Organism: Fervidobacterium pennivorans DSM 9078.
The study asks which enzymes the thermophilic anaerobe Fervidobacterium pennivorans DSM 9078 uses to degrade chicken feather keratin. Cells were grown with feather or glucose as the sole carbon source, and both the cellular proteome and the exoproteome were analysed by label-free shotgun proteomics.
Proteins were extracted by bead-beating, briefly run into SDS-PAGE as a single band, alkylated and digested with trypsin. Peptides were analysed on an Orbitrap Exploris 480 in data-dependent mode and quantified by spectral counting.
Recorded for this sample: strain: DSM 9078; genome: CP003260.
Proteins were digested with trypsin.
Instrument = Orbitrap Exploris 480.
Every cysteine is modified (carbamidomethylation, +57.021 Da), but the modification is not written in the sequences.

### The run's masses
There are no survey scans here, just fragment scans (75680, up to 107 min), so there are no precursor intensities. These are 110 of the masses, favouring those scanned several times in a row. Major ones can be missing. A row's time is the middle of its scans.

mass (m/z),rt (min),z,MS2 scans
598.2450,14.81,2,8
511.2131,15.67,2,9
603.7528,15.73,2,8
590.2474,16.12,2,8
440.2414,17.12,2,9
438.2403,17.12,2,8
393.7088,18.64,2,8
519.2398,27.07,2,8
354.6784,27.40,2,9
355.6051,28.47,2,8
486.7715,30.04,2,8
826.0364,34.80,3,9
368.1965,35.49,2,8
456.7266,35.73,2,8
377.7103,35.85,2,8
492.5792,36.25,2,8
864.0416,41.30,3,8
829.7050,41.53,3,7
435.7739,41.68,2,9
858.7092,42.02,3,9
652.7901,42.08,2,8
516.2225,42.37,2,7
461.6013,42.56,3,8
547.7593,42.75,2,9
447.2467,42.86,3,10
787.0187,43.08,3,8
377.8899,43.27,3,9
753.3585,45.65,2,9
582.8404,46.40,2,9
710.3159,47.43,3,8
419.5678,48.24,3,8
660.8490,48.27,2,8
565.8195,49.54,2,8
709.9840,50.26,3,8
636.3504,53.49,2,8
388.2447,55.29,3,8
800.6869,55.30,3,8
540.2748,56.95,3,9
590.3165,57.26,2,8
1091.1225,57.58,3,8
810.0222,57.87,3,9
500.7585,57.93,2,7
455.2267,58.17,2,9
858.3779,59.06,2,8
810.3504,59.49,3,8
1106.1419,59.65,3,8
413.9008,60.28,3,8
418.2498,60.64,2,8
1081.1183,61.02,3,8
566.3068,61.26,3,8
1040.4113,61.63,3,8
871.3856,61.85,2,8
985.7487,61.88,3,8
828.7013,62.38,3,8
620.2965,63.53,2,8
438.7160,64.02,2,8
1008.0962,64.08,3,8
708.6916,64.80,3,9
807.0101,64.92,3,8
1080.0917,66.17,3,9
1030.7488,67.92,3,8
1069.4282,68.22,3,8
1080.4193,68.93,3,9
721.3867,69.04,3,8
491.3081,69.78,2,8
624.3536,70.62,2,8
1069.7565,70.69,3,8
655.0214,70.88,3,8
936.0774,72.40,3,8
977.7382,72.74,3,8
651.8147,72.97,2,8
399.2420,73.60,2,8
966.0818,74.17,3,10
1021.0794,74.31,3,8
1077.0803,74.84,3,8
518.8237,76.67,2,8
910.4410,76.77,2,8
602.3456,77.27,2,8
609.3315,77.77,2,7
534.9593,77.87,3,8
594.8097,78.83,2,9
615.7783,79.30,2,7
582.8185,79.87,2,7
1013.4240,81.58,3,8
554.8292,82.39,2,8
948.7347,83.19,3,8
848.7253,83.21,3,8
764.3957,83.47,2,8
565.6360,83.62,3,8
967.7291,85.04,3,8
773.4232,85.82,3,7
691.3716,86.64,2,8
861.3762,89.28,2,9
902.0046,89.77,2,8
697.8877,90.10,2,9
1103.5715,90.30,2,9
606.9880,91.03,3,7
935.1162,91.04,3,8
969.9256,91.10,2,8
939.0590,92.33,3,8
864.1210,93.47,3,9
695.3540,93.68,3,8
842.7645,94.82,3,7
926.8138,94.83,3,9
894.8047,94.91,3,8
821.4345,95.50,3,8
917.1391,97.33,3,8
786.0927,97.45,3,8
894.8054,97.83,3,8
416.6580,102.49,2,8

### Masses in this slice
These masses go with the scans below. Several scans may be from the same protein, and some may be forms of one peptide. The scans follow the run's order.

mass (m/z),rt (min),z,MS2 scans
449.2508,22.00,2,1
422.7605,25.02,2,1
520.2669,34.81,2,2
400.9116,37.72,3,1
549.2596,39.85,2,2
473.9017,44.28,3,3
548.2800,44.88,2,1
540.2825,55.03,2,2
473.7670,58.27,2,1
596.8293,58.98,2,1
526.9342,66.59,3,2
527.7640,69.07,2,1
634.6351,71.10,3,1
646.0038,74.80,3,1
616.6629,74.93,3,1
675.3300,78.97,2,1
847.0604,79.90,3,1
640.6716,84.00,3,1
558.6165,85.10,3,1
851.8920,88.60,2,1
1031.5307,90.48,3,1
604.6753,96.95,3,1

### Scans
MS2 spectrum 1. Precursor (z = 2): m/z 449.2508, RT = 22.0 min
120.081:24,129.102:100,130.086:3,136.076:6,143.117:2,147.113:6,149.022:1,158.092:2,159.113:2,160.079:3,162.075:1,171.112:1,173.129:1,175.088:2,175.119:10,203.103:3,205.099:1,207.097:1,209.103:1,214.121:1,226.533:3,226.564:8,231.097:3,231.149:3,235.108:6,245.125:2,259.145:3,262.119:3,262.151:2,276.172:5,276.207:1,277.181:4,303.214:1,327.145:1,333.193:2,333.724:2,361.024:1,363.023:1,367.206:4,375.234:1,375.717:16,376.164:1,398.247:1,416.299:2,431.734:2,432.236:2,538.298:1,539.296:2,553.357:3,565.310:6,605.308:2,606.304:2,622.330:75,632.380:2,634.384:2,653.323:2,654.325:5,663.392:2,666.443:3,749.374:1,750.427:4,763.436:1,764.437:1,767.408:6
Explained peaks:
175.119 y1 +R
262.151 y2 +S
565.310 y5 +GFV
622.330 y6 +G
750.427 y7 +K
375.717 y7²⁺
276.172 b2 +FK
333.193 b3 +G
158.092 y1-NH3
245.125 y2-NH3
605.308 y6-NH3
367.206 y7-NH3²⁺
259.145 b2-NH3
205.099 int. GF
262.119 int. GGF
120.081 imm. F
Peptide: FKGGFVSR
Estimated confidence: almost certain
Alternatives: none close
Protein: Ribosomal protein uS12 methylthiotransferase RimO (rimO, H9UDW7)

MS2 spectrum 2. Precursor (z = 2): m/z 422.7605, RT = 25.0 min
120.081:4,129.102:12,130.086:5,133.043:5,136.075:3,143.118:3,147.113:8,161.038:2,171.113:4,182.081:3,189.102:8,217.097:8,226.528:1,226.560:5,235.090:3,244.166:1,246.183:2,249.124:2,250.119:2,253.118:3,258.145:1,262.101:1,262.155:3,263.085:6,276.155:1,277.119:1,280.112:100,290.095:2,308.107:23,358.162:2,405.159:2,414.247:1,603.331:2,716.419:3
Explained peaks:
147.113 y1 +K
246.183 y2 +V
603.331 y5 +EDI
716.419 y6 +L
129.102 y1-H2O
130.086 y1-NH3
414.247 p-NH3²⁺
Peptide: KLEDIVK
Estimated confidence: highly likely
Alternatives: none close
Protein: Ribosomal protein uS12 methylthiotransferase RimO (rimO, H9UDW7)

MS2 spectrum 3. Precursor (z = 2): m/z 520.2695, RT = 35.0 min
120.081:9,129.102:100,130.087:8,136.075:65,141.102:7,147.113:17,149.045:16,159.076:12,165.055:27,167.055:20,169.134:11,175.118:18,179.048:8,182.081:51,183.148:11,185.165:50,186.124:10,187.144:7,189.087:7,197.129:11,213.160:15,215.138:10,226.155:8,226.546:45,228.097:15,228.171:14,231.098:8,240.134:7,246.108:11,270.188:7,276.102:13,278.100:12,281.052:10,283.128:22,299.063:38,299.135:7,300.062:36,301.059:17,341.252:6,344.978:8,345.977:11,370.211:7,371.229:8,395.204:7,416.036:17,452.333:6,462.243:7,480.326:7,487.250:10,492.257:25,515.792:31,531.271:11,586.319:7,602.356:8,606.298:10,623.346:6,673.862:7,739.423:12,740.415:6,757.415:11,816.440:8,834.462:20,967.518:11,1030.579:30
Explained peaks:
182.081 y1 +Y
283.128 y2 +T
228.171 b2 +VK
341.252 b3 +I
757.415 b7
136.075 imm. Y
Peptide: VKITEADTY
Estimated confidence: about even
Alternatives: none close
Protein: Ribosomal protein uS12 methylthiotransferase RimO (rimO, H9UDW7), if the peptide is right

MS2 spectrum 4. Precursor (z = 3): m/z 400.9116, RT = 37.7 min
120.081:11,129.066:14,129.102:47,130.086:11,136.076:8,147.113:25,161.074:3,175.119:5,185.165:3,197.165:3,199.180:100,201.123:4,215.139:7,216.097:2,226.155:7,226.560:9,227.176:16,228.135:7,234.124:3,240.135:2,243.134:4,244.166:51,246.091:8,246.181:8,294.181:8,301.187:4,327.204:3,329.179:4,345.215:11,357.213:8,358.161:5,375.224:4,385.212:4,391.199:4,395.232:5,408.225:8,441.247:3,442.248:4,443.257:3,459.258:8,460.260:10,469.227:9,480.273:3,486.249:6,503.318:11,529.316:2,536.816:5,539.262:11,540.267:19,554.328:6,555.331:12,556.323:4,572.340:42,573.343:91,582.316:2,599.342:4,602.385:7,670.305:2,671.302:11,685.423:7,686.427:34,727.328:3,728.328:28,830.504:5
Explained peaks:
147.113 y1 +K
246.181 y2 +V
375.224 y3 +E
503.318 y4 +K
602.385 y5 +V
830.504 y7 +DI
480.273 y8²⁺ +E
536.816 y9²⁺ +L
599.342 b5
129.102 y1-H2O
130.086 y1-NH3
357.213 y3-H2O
469.227 b4-NH3
582.316 b5-NH3
395.232 p-NH3³⁺
Peptide: KLEDIVKEVK
Estimated confidence: highly likely
Alternatives: none close
Protein: Ribosomal protein uS12 methylthiotransferase RimO (rimO, H9UDW7)
Further peaks fit a co-eluting peptide: AGMMNFK [z=2] - b2 129.066, y2 294.181, y3 408.225, y4 539.262, y5 670.305, y6 727.328

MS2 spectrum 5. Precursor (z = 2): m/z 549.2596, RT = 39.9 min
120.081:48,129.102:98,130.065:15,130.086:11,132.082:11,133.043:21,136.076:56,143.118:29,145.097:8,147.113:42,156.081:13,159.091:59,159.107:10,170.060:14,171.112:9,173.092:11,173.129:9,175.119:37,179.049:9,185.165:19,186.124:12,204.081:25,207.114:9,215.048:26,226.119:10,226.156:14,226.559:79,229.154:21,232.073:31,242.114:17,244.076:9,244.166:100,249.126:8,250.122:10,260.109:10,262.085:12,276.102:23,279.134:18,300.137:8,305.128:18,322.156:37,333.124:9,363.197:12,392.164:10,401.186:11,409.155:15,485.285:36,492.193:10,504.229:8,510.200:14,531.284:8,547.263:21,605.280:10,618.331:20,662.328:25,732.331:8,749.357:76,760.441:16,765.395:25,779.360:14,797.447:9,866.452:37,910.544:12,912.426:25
Explained peaks:
147.113 y1 +K
244.166 y2 +P
618.331 y5 +CTI
765.395 y6 +F
866.452 y7 +T
232.073 b2 +AC
333.124 b3 +T
129.102 y1-H2O
130.086 y1-NH3
226.156 y2-H2O
204.081 a2
305.128 a3
409.155 int. CTF
510.200 int. TFCT
120.081 imm. F
133.043 imm. C(cam)
Peptide: ACTFCTIPK
Estimated confidence: almost certain
Alternatives: none close
Protein: Ribosomal protein uS12 methylthiotransferase RimO (rimO, H9UDW7)

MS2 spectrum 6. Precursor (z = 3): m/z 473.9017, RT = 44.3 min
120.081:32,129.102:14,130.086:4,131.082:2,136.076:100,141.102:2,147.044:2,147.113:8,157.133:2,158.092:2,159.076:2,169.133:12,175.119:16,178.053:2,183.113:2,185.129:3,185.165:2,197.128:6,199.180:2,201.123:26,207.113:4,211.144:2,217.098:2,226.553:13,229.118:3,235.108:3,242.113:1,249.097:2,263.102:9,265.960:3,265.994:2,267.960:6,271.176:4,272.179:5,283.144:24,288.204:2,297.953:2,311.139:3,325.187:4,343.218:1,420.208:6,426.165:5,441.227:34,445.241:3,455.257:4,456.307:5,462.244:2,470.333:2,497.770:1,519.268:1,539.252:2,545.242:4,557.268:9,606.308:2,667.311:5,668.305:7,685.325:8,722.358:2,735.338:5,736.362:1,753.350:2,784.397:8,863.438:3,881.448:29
Explained peaks:
147.113 y1 +K
420.208 y4 +GSE
557.268 y5 +H
685.325 y6 +Q
784.397 y7 +V
881.448 y8 +P
441.227 y8²⁺
497.770 y9²⁺ +I
311.139 b2 +YF
426.165 b3 +D
539.252 b4 +I
863.438 b7 +PVQ
129.102 y1-H2O
130.086 y1-NH3
667.311 y6-H2O
668.305 y6-NH3
283.144 a2
169.133 int. PV-CO
197.128 int. PV
201.123 int. DI-CO
211.144 int. IP
229.118 int. DI
235.108 int. FD-CO
263.102 int. FD
325.187 int. PVQ
462.244 int. PVQH
519.268 int. PVQHG
120.081 imm. F
136.076 imm. Y
Peptide: YFDIPVQHGSEK
Estimated confidence: almost certain
Alternatives: none close
Protein: Ribosomal protein uS12 methylthiotransferase RimO (rimO, H9UDW7)

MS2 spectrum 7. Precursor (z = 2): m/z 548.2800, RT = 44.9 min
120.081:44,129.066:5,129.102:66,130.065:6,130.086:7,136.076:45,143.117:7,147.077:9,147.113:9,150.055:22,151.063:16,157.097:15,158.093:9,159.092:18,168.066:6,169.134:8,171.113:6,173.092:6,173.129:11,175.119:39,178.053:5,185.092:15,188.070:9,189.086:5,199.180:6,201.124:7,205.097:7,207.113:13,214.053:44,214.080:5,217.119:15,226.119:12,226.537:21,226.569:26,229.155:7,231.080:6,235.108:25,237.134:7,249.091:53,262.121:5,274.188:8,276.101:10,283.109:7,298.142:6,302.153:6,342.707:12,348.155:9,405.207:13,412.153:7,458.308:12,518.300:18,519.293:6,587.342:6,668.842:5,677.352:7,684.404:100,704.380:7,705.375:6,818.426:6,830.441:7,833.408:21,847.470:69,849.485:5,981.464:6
Explained peaks:
175.119 y1 +R
458.308 y4 +AVL
684.404 y6 +PE
342.707 y6²⁺
847.470 y7 +Y
249.091 b2 +TM[Oxidation]
412.153 b3 +Y
158.093 y1-NH3
830.441 y7-NH3
185.092 b2-CH4SO
231.080 b2-H2O
348.155 b3-CH4SO
298.142 int. PEA
136.076 imm. Y
Peptide: TM[Oxidation]YPEAVLR
Estimated confidence: highly likely
Alternatives: none close
Protein: Ribosomal protein uS12 methylthiotransferase RimO (rimO, H9UDW7)

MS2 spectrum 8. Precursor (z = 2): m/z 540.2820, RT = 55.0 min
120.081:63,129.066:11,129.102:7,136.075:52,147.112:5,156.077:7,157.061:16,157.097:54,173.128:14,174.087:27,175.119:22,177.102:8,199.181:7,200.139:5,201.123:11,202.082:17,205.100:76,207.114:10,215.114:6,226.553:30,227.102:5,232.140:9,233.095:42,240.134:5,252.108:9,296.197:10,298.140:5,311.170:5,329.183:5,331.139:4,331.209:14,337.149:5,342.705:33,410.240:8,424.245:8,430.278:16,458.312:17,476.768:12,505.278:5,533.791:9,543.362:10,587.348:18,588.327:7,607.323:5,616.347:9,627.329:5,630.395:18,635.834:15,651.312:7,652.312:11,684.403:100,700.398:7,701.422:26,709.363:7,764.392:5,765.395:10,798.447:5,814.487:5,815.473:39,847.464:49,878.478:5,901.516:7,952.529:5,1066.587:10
Compared with scan 7, this peptide measures about 16.00 Da lighter. Shared peaks include scan 7's y1, y4, y6, y6²⁺ and y7. Shifted by that mass: that scan's b2 to 233.095.
Explained peaks:
175.119 y1 +R
458.312 y4 +AVL
587.348 y5 +E
684.403 y6 +P
342.705 y6²⁺
847.464 y7 +Y
233.095 b2 +TM
205.100 a2
298.140 int. PEA
136.075 imm. Y
Peptide: TMYPEAVLR
Estimated confidence: almost certain
Alternatives: none close
Protein: Ribosomal protein uS12 methylthiotransferase RimO (rimO, H9UDW7)

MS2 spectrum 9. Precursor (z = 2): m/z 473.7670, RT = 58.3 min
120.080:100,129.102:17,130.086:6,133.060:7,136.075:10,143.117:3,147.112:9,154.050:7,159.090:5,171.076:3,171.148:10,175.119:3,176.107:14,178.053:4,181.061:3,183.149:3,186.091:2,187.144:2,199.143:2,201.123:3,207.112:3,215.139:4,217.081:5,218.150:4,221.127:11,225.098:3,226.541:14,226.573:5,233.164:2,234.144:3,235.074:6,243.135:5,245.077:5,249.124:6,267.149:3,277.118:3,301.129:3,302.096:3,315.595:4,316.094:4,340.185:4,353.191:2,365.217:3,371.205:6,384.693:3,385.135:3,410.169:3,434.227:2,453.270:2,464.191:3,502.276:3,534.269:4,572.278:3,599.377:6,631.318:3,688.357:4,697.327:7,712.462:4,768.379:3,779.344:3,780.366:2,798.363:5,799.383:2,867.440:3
Explained peaks:
147.112 y1 +K
599.377 y5
712.462 y6 +L
235.074 b2 +SM[Oxidation]
129.102 y1-H2O
130.086 y1-NH3
171.076 b2-CH4SO
Peptide: SM[Oxidation]LPELLK
Estimated confidence: highly likely
Alternatives: none close
Protein: Ribosomal protein uS12 methylthiotransferase RimO (rimO, H9UDW7)

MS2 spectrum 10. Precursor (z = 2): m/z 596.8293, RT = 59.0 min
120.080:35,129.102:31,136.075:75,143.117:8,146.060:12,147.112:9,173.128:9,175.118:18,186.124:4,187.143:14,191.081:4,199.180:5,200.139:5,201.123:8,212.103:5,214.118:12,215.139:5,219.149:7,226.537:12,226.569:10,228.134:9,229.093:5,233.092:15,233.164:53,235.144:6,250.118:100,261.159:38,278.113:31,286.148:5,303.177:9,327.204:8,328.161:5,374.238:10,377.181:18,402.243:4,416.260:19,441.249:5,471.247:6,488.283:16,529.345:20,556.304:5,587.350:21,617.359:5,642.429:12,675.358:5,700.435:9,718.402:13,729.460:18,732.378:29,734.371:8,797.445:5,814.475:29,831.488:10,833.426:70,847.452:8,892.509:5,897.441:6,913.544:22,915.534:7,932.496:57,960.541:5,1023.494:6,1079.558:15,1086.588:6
Explained peaks:
175.118 y1 +R
303.177 y2 +Q
402.243 y3 +V
675.358 y5 +CL
732.378 y6 +G
833.426 y7 +T
932.496 y8 +V
1079.558 y9 +F
261.159 b2 +IF
286.148 y2-NH3
233.164 a2
120.080 imm. F
Peptide: IFVTGCLVQR
Estimated confidence: almost certain
Alternatives: none close
Protein: Ribosomal protein uS12 methylthiotransferase RimO (rimO, H9UDW7)
Further peaks fit a co-eluting peptide: NYVNIVNNLK [z=2] - y1 147.112, b2 278.113, y3 374.238, b3 377.181, y4 488.283, y5 587.350, y6 700.435, y7 814.475, y8 913.544

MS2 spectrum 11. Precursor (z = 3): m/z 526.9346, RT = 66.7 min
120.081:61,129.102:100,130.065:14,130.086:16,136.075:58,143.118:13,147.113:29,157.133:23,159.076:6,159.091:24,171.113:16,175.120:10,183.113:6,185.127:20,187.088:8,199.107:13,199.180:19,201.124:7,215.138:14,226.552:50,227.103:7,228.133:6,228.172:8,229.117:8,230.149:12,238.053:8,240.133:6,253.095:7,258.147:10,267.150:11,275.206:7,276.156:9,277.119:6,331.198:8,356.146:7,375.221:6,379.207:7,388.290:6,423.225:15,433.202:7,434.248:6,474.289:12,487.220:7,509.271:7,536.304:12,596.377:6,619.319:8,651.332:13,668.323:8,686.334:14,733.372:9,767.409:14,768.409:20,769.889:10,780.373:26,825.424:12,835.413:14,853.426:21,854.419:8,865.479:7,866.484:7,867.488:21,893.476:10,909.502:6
Explained peaks:
147.113 y1 +K
276.156 y2 +E
423.225 y3 +F
536.304 y4 +L
651.332 y5 +D
780.373 y6 +E
893.476 y7 +L
230.149 b2 +TK
331.198 b3 +T
686.334 b6 +PEE
129.102 y1-H2O
130.086 y1-NH3
258.147 y2-H2O
668.323 b6-H2O
356.146 int. PEE
120.081 imm. F
Peptide: TKTPEELEDLFEK
Estimated confidence: almost certain
Alternatives: none close
Protein: Ribosomal protein uS12 methylthiotransferase RimO (rimO, H9UDW7)

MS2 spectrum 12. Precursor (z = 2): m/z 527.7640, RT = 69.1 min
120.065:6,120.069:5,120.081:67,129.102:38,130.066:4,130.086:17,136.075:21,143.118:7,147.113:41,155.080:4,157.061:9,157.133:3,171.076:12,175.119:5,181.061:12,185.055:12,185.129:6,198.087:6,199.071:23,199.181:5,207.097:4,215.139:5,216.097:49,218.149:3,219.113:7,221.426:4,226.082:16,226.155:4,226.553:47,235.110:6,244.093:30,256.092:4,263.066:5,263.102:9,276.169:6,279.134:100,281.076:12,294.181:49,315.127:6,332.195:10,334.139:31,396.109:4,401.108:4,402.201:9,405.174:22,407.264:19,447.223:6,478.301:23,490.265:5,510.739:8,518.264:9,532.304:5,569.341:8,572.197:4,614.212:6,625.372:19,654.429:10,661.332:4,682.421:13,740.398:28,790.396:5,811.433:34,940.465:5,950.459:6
Explained peaks:
147.113 y1 +K
294.181 y2 +F
407.264 y3 +L
478.301 y4 +A
625.372 y5 +F
740.398 y6 +D
811.433 y7 +A
940.465 y8 +E
244.093 b2 +NE
315.127 b3 +A
129.102 y1-H2O
130.086 y1-NH3
276.169 y2-H2O
226.082 b2-H2O
216.097 a2
157.133 int. AL-CO
185.129 int. AL
219.113 int. FA
263.102 int. DF
332.195 int. FAL
334.139 int. ADF
405.174 int. ADFA
447.223 int. DFAL
120.081 imm. F
Peptide: NEADFALFK
Estimated confidence: almost certain
Alternatives: none close
Protein: Ribosomal protein uS12 methylthiotransferase RimO (rimO, H9UDW7)

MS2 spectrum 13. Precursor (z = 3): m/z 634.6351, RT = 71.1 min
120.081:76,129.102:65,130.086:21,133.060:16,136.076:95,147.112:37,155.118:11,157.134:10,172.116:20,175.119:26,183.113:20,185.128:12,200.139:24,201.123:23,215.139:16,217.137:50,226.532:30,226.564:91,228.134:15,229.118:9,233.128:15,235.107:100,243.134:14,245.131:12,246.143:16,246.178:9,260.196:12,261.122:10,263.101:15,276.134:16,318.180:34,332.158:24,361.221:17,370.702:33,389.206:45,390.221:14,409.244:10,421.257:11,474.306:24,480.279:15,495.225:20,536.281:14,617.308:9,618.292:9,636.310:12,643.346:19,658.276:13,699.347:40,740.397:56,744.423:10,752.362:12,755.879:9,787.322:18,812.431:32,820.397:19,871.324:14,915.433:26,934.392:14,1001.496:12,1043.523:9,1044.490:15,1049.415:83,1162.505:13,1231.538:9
Explained peaks:
147.112 y1 +K
246.178 y2 +V
409.244 y3 +Y
480.279 y4 +A
643.346 y5 +Y
740.397 y6 +P
370.702 y6²⁺
755.879 y13²⁺
820.397 y14²⁺ +E
263.101 b2 +DF
934.392 b8
1049.415 b9 +D
1162.505 b10 +L
129.102 y1-H2O
130.086 y1-NH3
235.107 a2
332.158 int. PYA
495.225 int. PYAY
120.081 imm. F
136.076 imm. Y
Peptide: DFEGRVDDDLPYAYVK
Estimated confidence: almost certain
Alternatives: none close
Protein: Ribosomal protein uS12 methylthiotransferase RimO (rimO, H9UDW7)

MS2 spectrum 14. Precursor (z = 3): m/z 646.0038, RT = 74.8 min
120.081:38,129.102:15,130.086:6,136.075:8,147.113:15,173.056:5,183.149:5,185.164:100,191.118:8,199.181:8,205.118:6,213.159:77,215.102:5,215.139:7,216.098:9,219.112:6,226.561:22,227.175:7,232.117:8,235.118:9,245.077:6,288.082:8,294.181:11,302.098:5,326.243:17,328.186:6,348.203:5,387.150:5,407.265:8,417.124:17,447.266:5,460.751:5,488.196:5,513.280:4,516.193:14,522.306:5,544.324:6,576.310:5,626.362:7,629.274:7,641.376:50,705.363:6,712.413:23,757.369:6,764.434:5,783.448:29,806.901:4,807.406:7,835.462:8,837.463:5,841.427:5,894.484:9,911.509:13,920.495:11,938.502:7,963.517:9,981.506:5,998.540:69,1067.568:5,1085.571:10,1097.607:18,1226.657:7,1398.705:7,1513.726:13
Explained peaks:
522.306 y4
764.434 y6 +EI
835.462 y7 +A
963.517 y8 +Q
513.280 b4
626.362 b5 +L
120.081 imm. F
Peptide: RLDQLM[Oxidation]EAQAEISFIR
Estimated confidence: highly likely
Alternatives: none close
Protein: Ribosomal protein uS12 methylthiotransferase RimO (rimO, H9UDW7)
Further peaks fit a co-eluting peptide: VLIVDGDEVSQAAPHLFK [z=3] - y1 147.113, b2 213.159, y2 294.181, b3 326.243, y3 407.265, y4 544.324, y5 641.376, y6 712.413, y7 783.448, b8 841.427, y8 911.509, y9 998.540, y10 1097.607, y11 1226.657, y13 1398.705, y14 1513.726

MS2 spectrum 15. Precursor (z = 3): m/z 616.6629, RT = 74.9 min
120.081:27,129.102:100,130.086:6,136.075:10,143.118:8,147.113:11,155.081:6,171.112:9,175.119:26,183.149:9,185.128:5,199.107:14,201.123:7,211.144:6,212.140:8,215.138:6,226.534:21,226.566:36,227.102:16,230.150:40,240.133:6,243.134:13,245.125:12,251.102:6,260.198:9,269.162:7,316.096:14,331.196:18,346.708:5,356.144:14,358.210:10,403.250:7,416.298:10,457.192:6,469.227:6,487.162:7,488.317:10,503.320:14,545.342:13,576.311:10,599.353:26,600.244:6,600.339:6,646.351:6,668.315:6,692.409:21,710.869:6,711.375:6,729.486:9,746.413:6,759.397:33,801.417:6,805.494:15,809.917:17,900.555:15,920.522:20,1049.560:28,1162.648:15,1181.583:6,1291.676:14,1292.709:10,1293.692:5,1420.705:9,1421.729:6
Compared with scan 11, the neutral mass is about 269.18 Da heavier. The peaks in common include that scan's b2 and b3. Shifted by that mass: scan 11's y1 to 416.298 (y3 here), y2 to 545.342 (y4 here), y3 to 692.409 (y5 here), y4 to 805.494 (y6 here), y5 to 920.522 (y7 here).
Explained peaks:
175.119 y1 +R
416.298 y3 +KI
545.342 y4 +E
692.409 y5 +F
346.708 y5²⁺
805.494 y6 +L
403.250 y6²⁺
920.522 y7 +D
1049.560 y8 +E
1162.648 y9 +L
646.351 y10²⁺ +E
710.869 y11²⁺ +E
759.397 y12²⁺ +P
809.917 y13²⁺ +T
230.150 b2 +TK
331.196 b3 +T
212.140 b2-H2O
171.112 int. TP-CO
199.107 int. TP
215.138 int. EL-CO
227.102 int. PE
243.134 int. EL
356.144 int. PEE
457.192 int. TPEE
469.227 int. PEEL
120.081 imm. F
711.375 y11²⁺+i
Peptide: TKTPEELEDLFEKIR
Estimated confidence: almost certain
Alternatives: none close
Protein: Ribosomal protein uS12 methylthiotransferase RimO (rimO, H9UDW7)

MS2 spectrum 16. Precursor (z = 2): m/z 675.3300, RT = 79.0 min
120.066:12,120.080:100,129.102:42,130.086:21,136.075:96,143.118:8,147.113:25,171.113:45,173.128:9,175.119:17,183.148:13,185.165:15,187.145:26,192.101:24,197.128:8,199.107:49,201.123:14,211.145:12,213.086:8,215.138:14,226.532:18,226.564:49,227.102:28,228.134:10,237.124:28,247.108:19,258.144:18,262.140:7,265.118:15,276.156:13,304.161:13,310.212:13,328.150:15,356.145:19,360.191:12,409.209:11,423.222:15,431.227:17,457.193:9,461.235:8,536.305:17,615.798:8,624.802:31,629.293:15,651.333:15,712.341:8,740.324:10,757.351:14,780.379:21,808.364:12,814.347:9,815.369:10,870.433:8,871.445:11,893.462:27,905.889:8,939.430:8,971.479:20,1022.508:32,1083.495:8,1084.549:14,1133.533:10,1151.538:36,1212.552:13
Relative to scan 11, the neutral mass is about 229.14 Da lighter. The peaks in common include that scan's y1, y2, y3, y4, y5, y6 and y7. Moved by the same mass: scan 11's b6 to 457.193 (b4 here).
Explained peaks:
147.113 y1 +K
276.156 y2 +E
423.222 y3 +F
536.305 y4 +L
651.333 y5 +D
780.379 y6 +E
893.462 y7 +L
1022.508 y8 +E
1151.538 y9 +E
624.802 y10²⁺ +P
199.107 b2 +TP
328.150 b3 +E
457.193 b4 +E
814.347 b7 +LED
129.102 y1-H2O
130.086 y1-NH3
258.144 y2-H2O
1133.533 y9-H2O
615.798 y10-H2O²⁺
171.113 a2
227.102 int. PE
356.145 int. PEE
120.080 imm. F
Peptide: TPEELEDLFEK
Estimated confidence: almost certain
Alternatives: none close
Protein: Ribosomal protein uS12 methylthiotransferase RimO (rimO, H9UDW7)
Further peaks fit a co-eluting peptide: YTLTLQGYFDK [z=2] - y2 262.140, b2 265.118, y3 409.209, y5 629.293, y6 757.351, y7 870.433, y8 971.479

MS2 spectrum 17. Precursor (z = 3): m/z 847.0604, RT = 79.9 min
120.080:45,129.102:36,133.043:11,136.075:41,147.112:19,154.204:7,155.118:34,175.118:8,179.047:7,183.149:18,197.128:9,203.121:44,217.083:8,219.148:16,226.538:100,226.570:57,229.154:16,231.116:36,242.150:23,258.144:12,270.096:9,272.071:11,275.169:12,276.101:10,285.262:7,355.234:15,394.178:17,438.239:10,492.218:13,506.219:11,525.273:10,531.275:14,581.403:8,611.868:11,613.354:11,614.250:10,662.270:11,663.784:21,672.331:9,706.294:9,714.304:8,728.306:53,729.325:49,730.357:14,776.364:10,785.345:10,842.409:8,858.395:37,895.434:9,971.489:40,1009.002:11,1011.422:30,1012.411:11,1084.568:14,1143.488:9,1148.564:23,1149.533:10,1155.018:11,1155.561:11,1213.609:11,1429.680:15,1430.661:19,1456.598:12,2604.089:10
Explained peaks:
147.112 y1 +K
275.169 y2 +Q
438.239 y3 +Y
525.273 y4 +S
672.331 y5 +F
858.395 y7 +EG
971.489 y8 +L
1084.568 y9 +I
1213.609 y10 +E
1429.680 y12 +TD
1155.018 y19²⁺
231.116 b2 +VM
394.178 b3 +Y
662.270 b5 +MH
1011.422 b8 +PDH
506.219 b8²⁺
663.784 b11²⁺ +VTD
728.306 b12²⁺ +E
129.102 y1-H2O
258.144 y2-NH3
203.121 a2
217.083 int. TD
120.080 imm. F
136.075 imm. Y
Peptide: VMYMHPDHVTDEILEGFSYQK
Estimated confidence: almost certain
Alternatives: none close
Protein: Ribosomal protein uS12 methylthiotransferase RimO (rimO, H9UDW7)

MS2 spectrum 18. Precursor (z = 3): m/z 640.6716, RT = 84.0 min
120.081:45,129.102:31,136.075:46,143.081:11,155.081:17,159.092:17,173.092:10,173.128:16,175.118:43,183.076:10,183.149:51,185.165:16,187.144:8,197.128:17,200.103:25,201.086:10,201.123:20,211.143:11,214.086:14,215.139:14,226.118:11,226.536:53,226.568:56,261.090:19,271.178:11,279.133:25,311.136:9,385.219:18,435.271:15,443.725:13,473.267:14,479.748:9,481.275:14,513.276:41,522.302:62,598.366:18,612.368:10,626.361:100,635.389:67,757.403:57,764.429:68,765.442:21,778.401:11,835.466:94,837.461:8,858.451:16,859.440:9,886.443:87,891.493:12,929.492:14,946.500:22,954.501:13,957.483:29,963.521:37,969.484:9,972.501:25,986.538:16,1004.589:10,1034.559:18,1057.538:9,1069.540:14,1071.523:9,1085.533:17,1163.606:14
Against scan 14, this peptide measures about 16.00 Da lighter. Recurring here: that scan's b4, b5, y4, y6, y7 and y8.
Explained peaks:
175.118 y1 +R
435.271 y3 +FI
522.302 y4 +S
635.389 y5 +I
764.429 y6 +E
835.466 y7 +A
963.521 y8 +Q
1034.559 y9 +A
1163.606 y10 +E
385.219 b3 +RLD
513.276 b4 +Q
626.361 b5 +L
757.403 b6 +M
886.443 b7 +E
443.725 b7²⁺
957.483 b8 +A
1085.533 b9 +Q
271.178 y2-NH3
946.500 y8-NH3
473.267 y8-H2O²⁺
598.366 a5
858.451 a7
929.492 a8
1057.538 a9
173.092 int. EA-CO
173.128 int. IS-CO
183.076 int. EA-H2O
200.103 int. AQ
201.086 int. EA
201.123 int. IS
261.090 int. ME
120.081 imm. F
Peptide: RLDQLMEAQAEISFIR
Estimated confidence: almost certain
Alternatives: none close
Protein: Ribosomal protein uS12 methylthiotransferase RimO (rimO, H9UDW7)

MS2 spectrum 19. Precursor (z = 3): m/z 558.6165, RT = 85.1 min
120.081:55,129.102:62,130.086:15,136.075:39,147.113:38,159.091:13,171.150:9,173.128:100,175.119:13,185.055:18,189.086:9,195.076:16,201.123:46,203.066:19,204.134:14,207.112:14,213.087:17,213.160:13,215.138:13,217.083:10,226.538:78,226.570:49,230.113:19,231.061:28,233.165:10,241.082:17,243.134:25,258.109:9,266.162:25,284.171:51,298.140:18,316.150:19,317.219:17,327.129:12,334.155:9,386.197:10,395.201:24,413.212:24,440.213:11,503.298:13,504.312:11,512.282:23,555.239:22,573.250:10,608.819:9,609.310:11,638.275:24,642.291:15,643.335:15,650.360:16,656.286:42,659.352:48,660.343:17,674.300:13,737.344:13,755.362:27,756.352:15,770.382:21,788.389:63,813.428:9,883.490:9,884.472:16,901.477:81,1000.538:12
Explained peaks:
147.113 y1 +K
284.171 y2 +H
413.212 y3 +E
207.112 y3²⁺
512.282 y4 +V
659.352 y5 +F
788.389 y6 +E
901.477 y7 +L
1000.538 y8 +V
608.819 y10²⁺ +DT
258.109 b2 +QE
573.250 b5 +SID
674.300 b6 +T
129.102 y1-H2O
130.086 y1-NH3
266.162 y2-H2O
395.201 y3-H2O
770.382 y6-H2O
241.082 b2-NH3
327.129 b3-H2O
440.213 b4-H2O
555.239 b5-H2O
656.286 b6-H2O
755.362 b7-H2O
230.113 a2
173.128 int. SI-CO
189.086 int. ES-CO
201.123 int. SI
213.160 int. VL
215.138 int. LE-CO
217.083 int. ES
243.134 int. LE
298.140 int. SID-H2O
316.150 int. SID
120.081 imm. F
Peptide: QESIDTVLEFVEHK
Estimated confidence: almost certain
Alternatives: none close
Protein: Ribosomal protein uS12 methylthiotransferase RimO (rimO, H9UDW7)
Further peaks fit a co-eluting peptide: DDAYFWLGK [z=2] - y2 204.134, b2 231.061, y3 317.219, y4 503.298, y6 813.428, y7 884.472

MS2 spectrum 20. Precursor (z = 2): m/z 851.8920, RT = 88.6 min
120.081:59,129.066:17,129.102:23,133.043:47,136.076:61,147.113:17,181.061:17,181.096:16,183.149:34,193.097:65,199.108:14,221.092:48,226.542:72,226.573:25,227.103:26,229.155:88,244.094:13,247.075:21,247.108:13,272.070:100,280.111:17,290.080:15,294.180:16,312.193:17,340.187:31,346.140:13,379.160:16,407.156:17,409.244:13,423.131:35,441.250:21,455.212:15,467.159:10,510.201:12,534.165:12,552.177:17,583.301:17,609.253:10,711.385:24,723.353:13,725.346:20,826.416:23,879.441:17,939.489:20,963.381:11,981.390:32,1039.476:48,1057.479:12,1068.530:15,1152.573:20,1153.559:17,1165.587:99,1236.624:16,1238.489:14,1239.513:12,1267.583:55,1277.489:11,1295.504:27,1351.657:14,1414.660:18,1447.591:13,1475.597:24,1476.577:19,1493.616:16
Explained peaks:
147.113 y1 +K
294.180 y2 +F
441.250 y3 +F
711.385 y6 +GNV
826.416 y7 +D
939.489 y8 +I
1068.530 y9 +E
1165.587 y10 +P
583.301 y10²⁺
1236.624 y11 +A
1351.657 y12 +D
221.092 b2 +GY
467.159 b4 +MD
129.102 y1-H2O
193.097 a2
340.187 int. PEI
455.212 int. PEID
120.081 imm. F
136.076 imm. Y
Peptide: GYMDAPEIDGNVFFK
Estimated confidence: almost certain
Alternatives: none close
Protein: Ribosomal protein uS12 methylthiotransferase RimO (rimO, H9UDW7)

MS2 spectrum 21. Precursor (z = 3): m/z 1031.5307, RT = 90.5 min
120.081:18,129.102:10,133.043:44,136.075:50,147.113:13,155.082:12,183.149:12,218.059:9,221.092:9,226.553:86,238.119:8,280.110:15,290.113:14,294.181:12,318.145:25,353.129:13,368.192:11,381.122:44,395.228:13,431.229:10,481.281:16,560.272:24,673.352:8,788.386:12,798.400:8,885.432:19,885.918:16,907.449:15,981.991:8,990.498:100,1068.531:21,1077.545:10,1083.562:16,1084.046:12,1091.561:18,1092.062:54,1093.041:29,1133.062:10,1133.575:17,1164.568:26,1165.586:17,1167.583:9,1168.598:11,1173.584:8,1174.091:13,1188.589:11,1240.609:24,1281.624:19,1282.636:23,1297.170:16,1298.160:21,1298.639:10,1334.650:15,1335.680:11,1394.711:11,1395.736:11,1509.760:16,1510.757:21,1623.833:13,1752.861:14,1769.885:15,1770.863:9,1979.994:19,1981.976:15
Explained peaks: nothing assigned
Peptide: unknown

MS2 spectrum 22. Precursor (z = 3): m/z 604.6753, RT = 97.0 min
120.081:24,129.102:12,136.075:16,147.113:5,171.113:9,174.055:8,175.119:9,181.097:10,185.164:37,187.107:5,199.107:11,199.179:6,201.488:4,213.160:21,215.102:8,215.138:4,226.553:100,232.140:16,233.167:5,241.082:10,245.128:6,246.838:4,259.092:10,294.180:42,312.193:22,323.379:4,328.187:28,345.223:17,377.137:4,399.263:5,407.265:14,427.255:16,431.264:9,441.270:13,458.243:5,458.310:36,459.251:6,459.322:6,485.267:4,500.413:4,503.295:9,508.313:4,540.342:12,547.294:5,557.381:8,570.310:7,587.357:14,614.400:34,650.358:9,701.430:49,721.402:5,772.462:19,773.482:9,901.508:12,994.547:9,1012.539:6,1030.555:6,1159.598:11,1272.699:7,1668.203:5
Explained peaks:
175.119 y1 +R
232.140 y2 +G
345.223 y3 +I
458.310 y4 +L
557.381 y5 +V
614.400 y6 +G
701.430 y7 +S
772.462 y8 +A
901.508 y9 +E
1030.555 y10 +E
1159.598 y11 +E
213.160 b2 +VI
328.187 b3 +D
427.255 b4 +V
540.342 b5 +L
1012.539 y10-H2O
185.164 a2
399.263 a4
171.113 int. IG
187.107 int. DV-CO
215.102 int. DV
241.082 int. EE-H2O
259.092 int. EE
441.270 int. IDVL
Peptide: VIDVLIEEEASGVLIGR
Estimated confidence: almost certain
Alternatives: none close
Protein: Ribosomal protein uS12 methylthiotransferase RimO (rimO, H9UDW7)

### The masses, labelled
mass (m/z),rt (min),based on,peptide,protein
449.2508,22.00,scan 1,FKGGFVSR,rimO
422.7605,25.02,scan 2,KLEDIVK,rimO
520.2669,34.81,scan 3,VKITEADTY (uncertain),"rimO, if the peptide is right"
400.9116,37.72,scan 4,KLEDIVKEVK,rimO
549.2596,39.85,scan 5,ACTFCTIPK,rimO
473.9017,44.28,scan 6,YFDIPVQHGSEK,rimO
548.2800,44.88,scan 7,TM[Oxidation]YPEAVLR,rimO
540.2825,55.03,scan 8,TMYPEAVLR,rimO
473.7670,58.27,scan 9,SM[Oxidation]LPELLK,rimO
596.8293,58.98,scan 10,IFVTGCLVQR,rimO
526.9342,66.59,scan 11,TKTPEELEDLFEK,rimO
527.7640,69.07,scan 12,NEADFALFK,rimO
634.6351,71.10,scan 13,DFEGRVDDDLPYAYVK,rimO
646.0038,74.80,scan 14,RLDQLM[Oxidation]EAQAEISFIR,rimO
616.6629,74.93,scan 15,TKTPEELEDLFEKIR,rimO
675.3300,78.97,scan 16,TPEELEDLFEK,rimO
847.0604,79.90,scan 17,VMYMHPDHVTDEILEGFSYQK,rimO
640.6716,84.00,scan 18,RLDQLMEAQAEISFIR,rimO
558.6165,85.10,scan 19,QESIDTVLEFVEHK,rimO
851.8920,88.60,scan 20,GYMDAPEIDGNVFFK,rimO
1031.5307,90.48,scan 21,no label,-
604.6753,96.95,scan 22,VIDVLIEEEASGVLIGR,rimO

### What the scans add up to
- Scans 1, 2, 4, 5, 6, 7, 8, 9, 10, 11, 12, 13, 14, 15, 16, 17, 18, 19, 20 and 22: 18 peptides of Ribosomal protein uS12 methylthiotransferase RimO (rimO, H9UDW7). These scans cover residues 13-21, 54-67, 79-88, 131-146, 154-180, 208-215, 228-248, 252-263, 271-294, 352-367 and 375-406 of its 431 residues. Scan 3 may belong here too.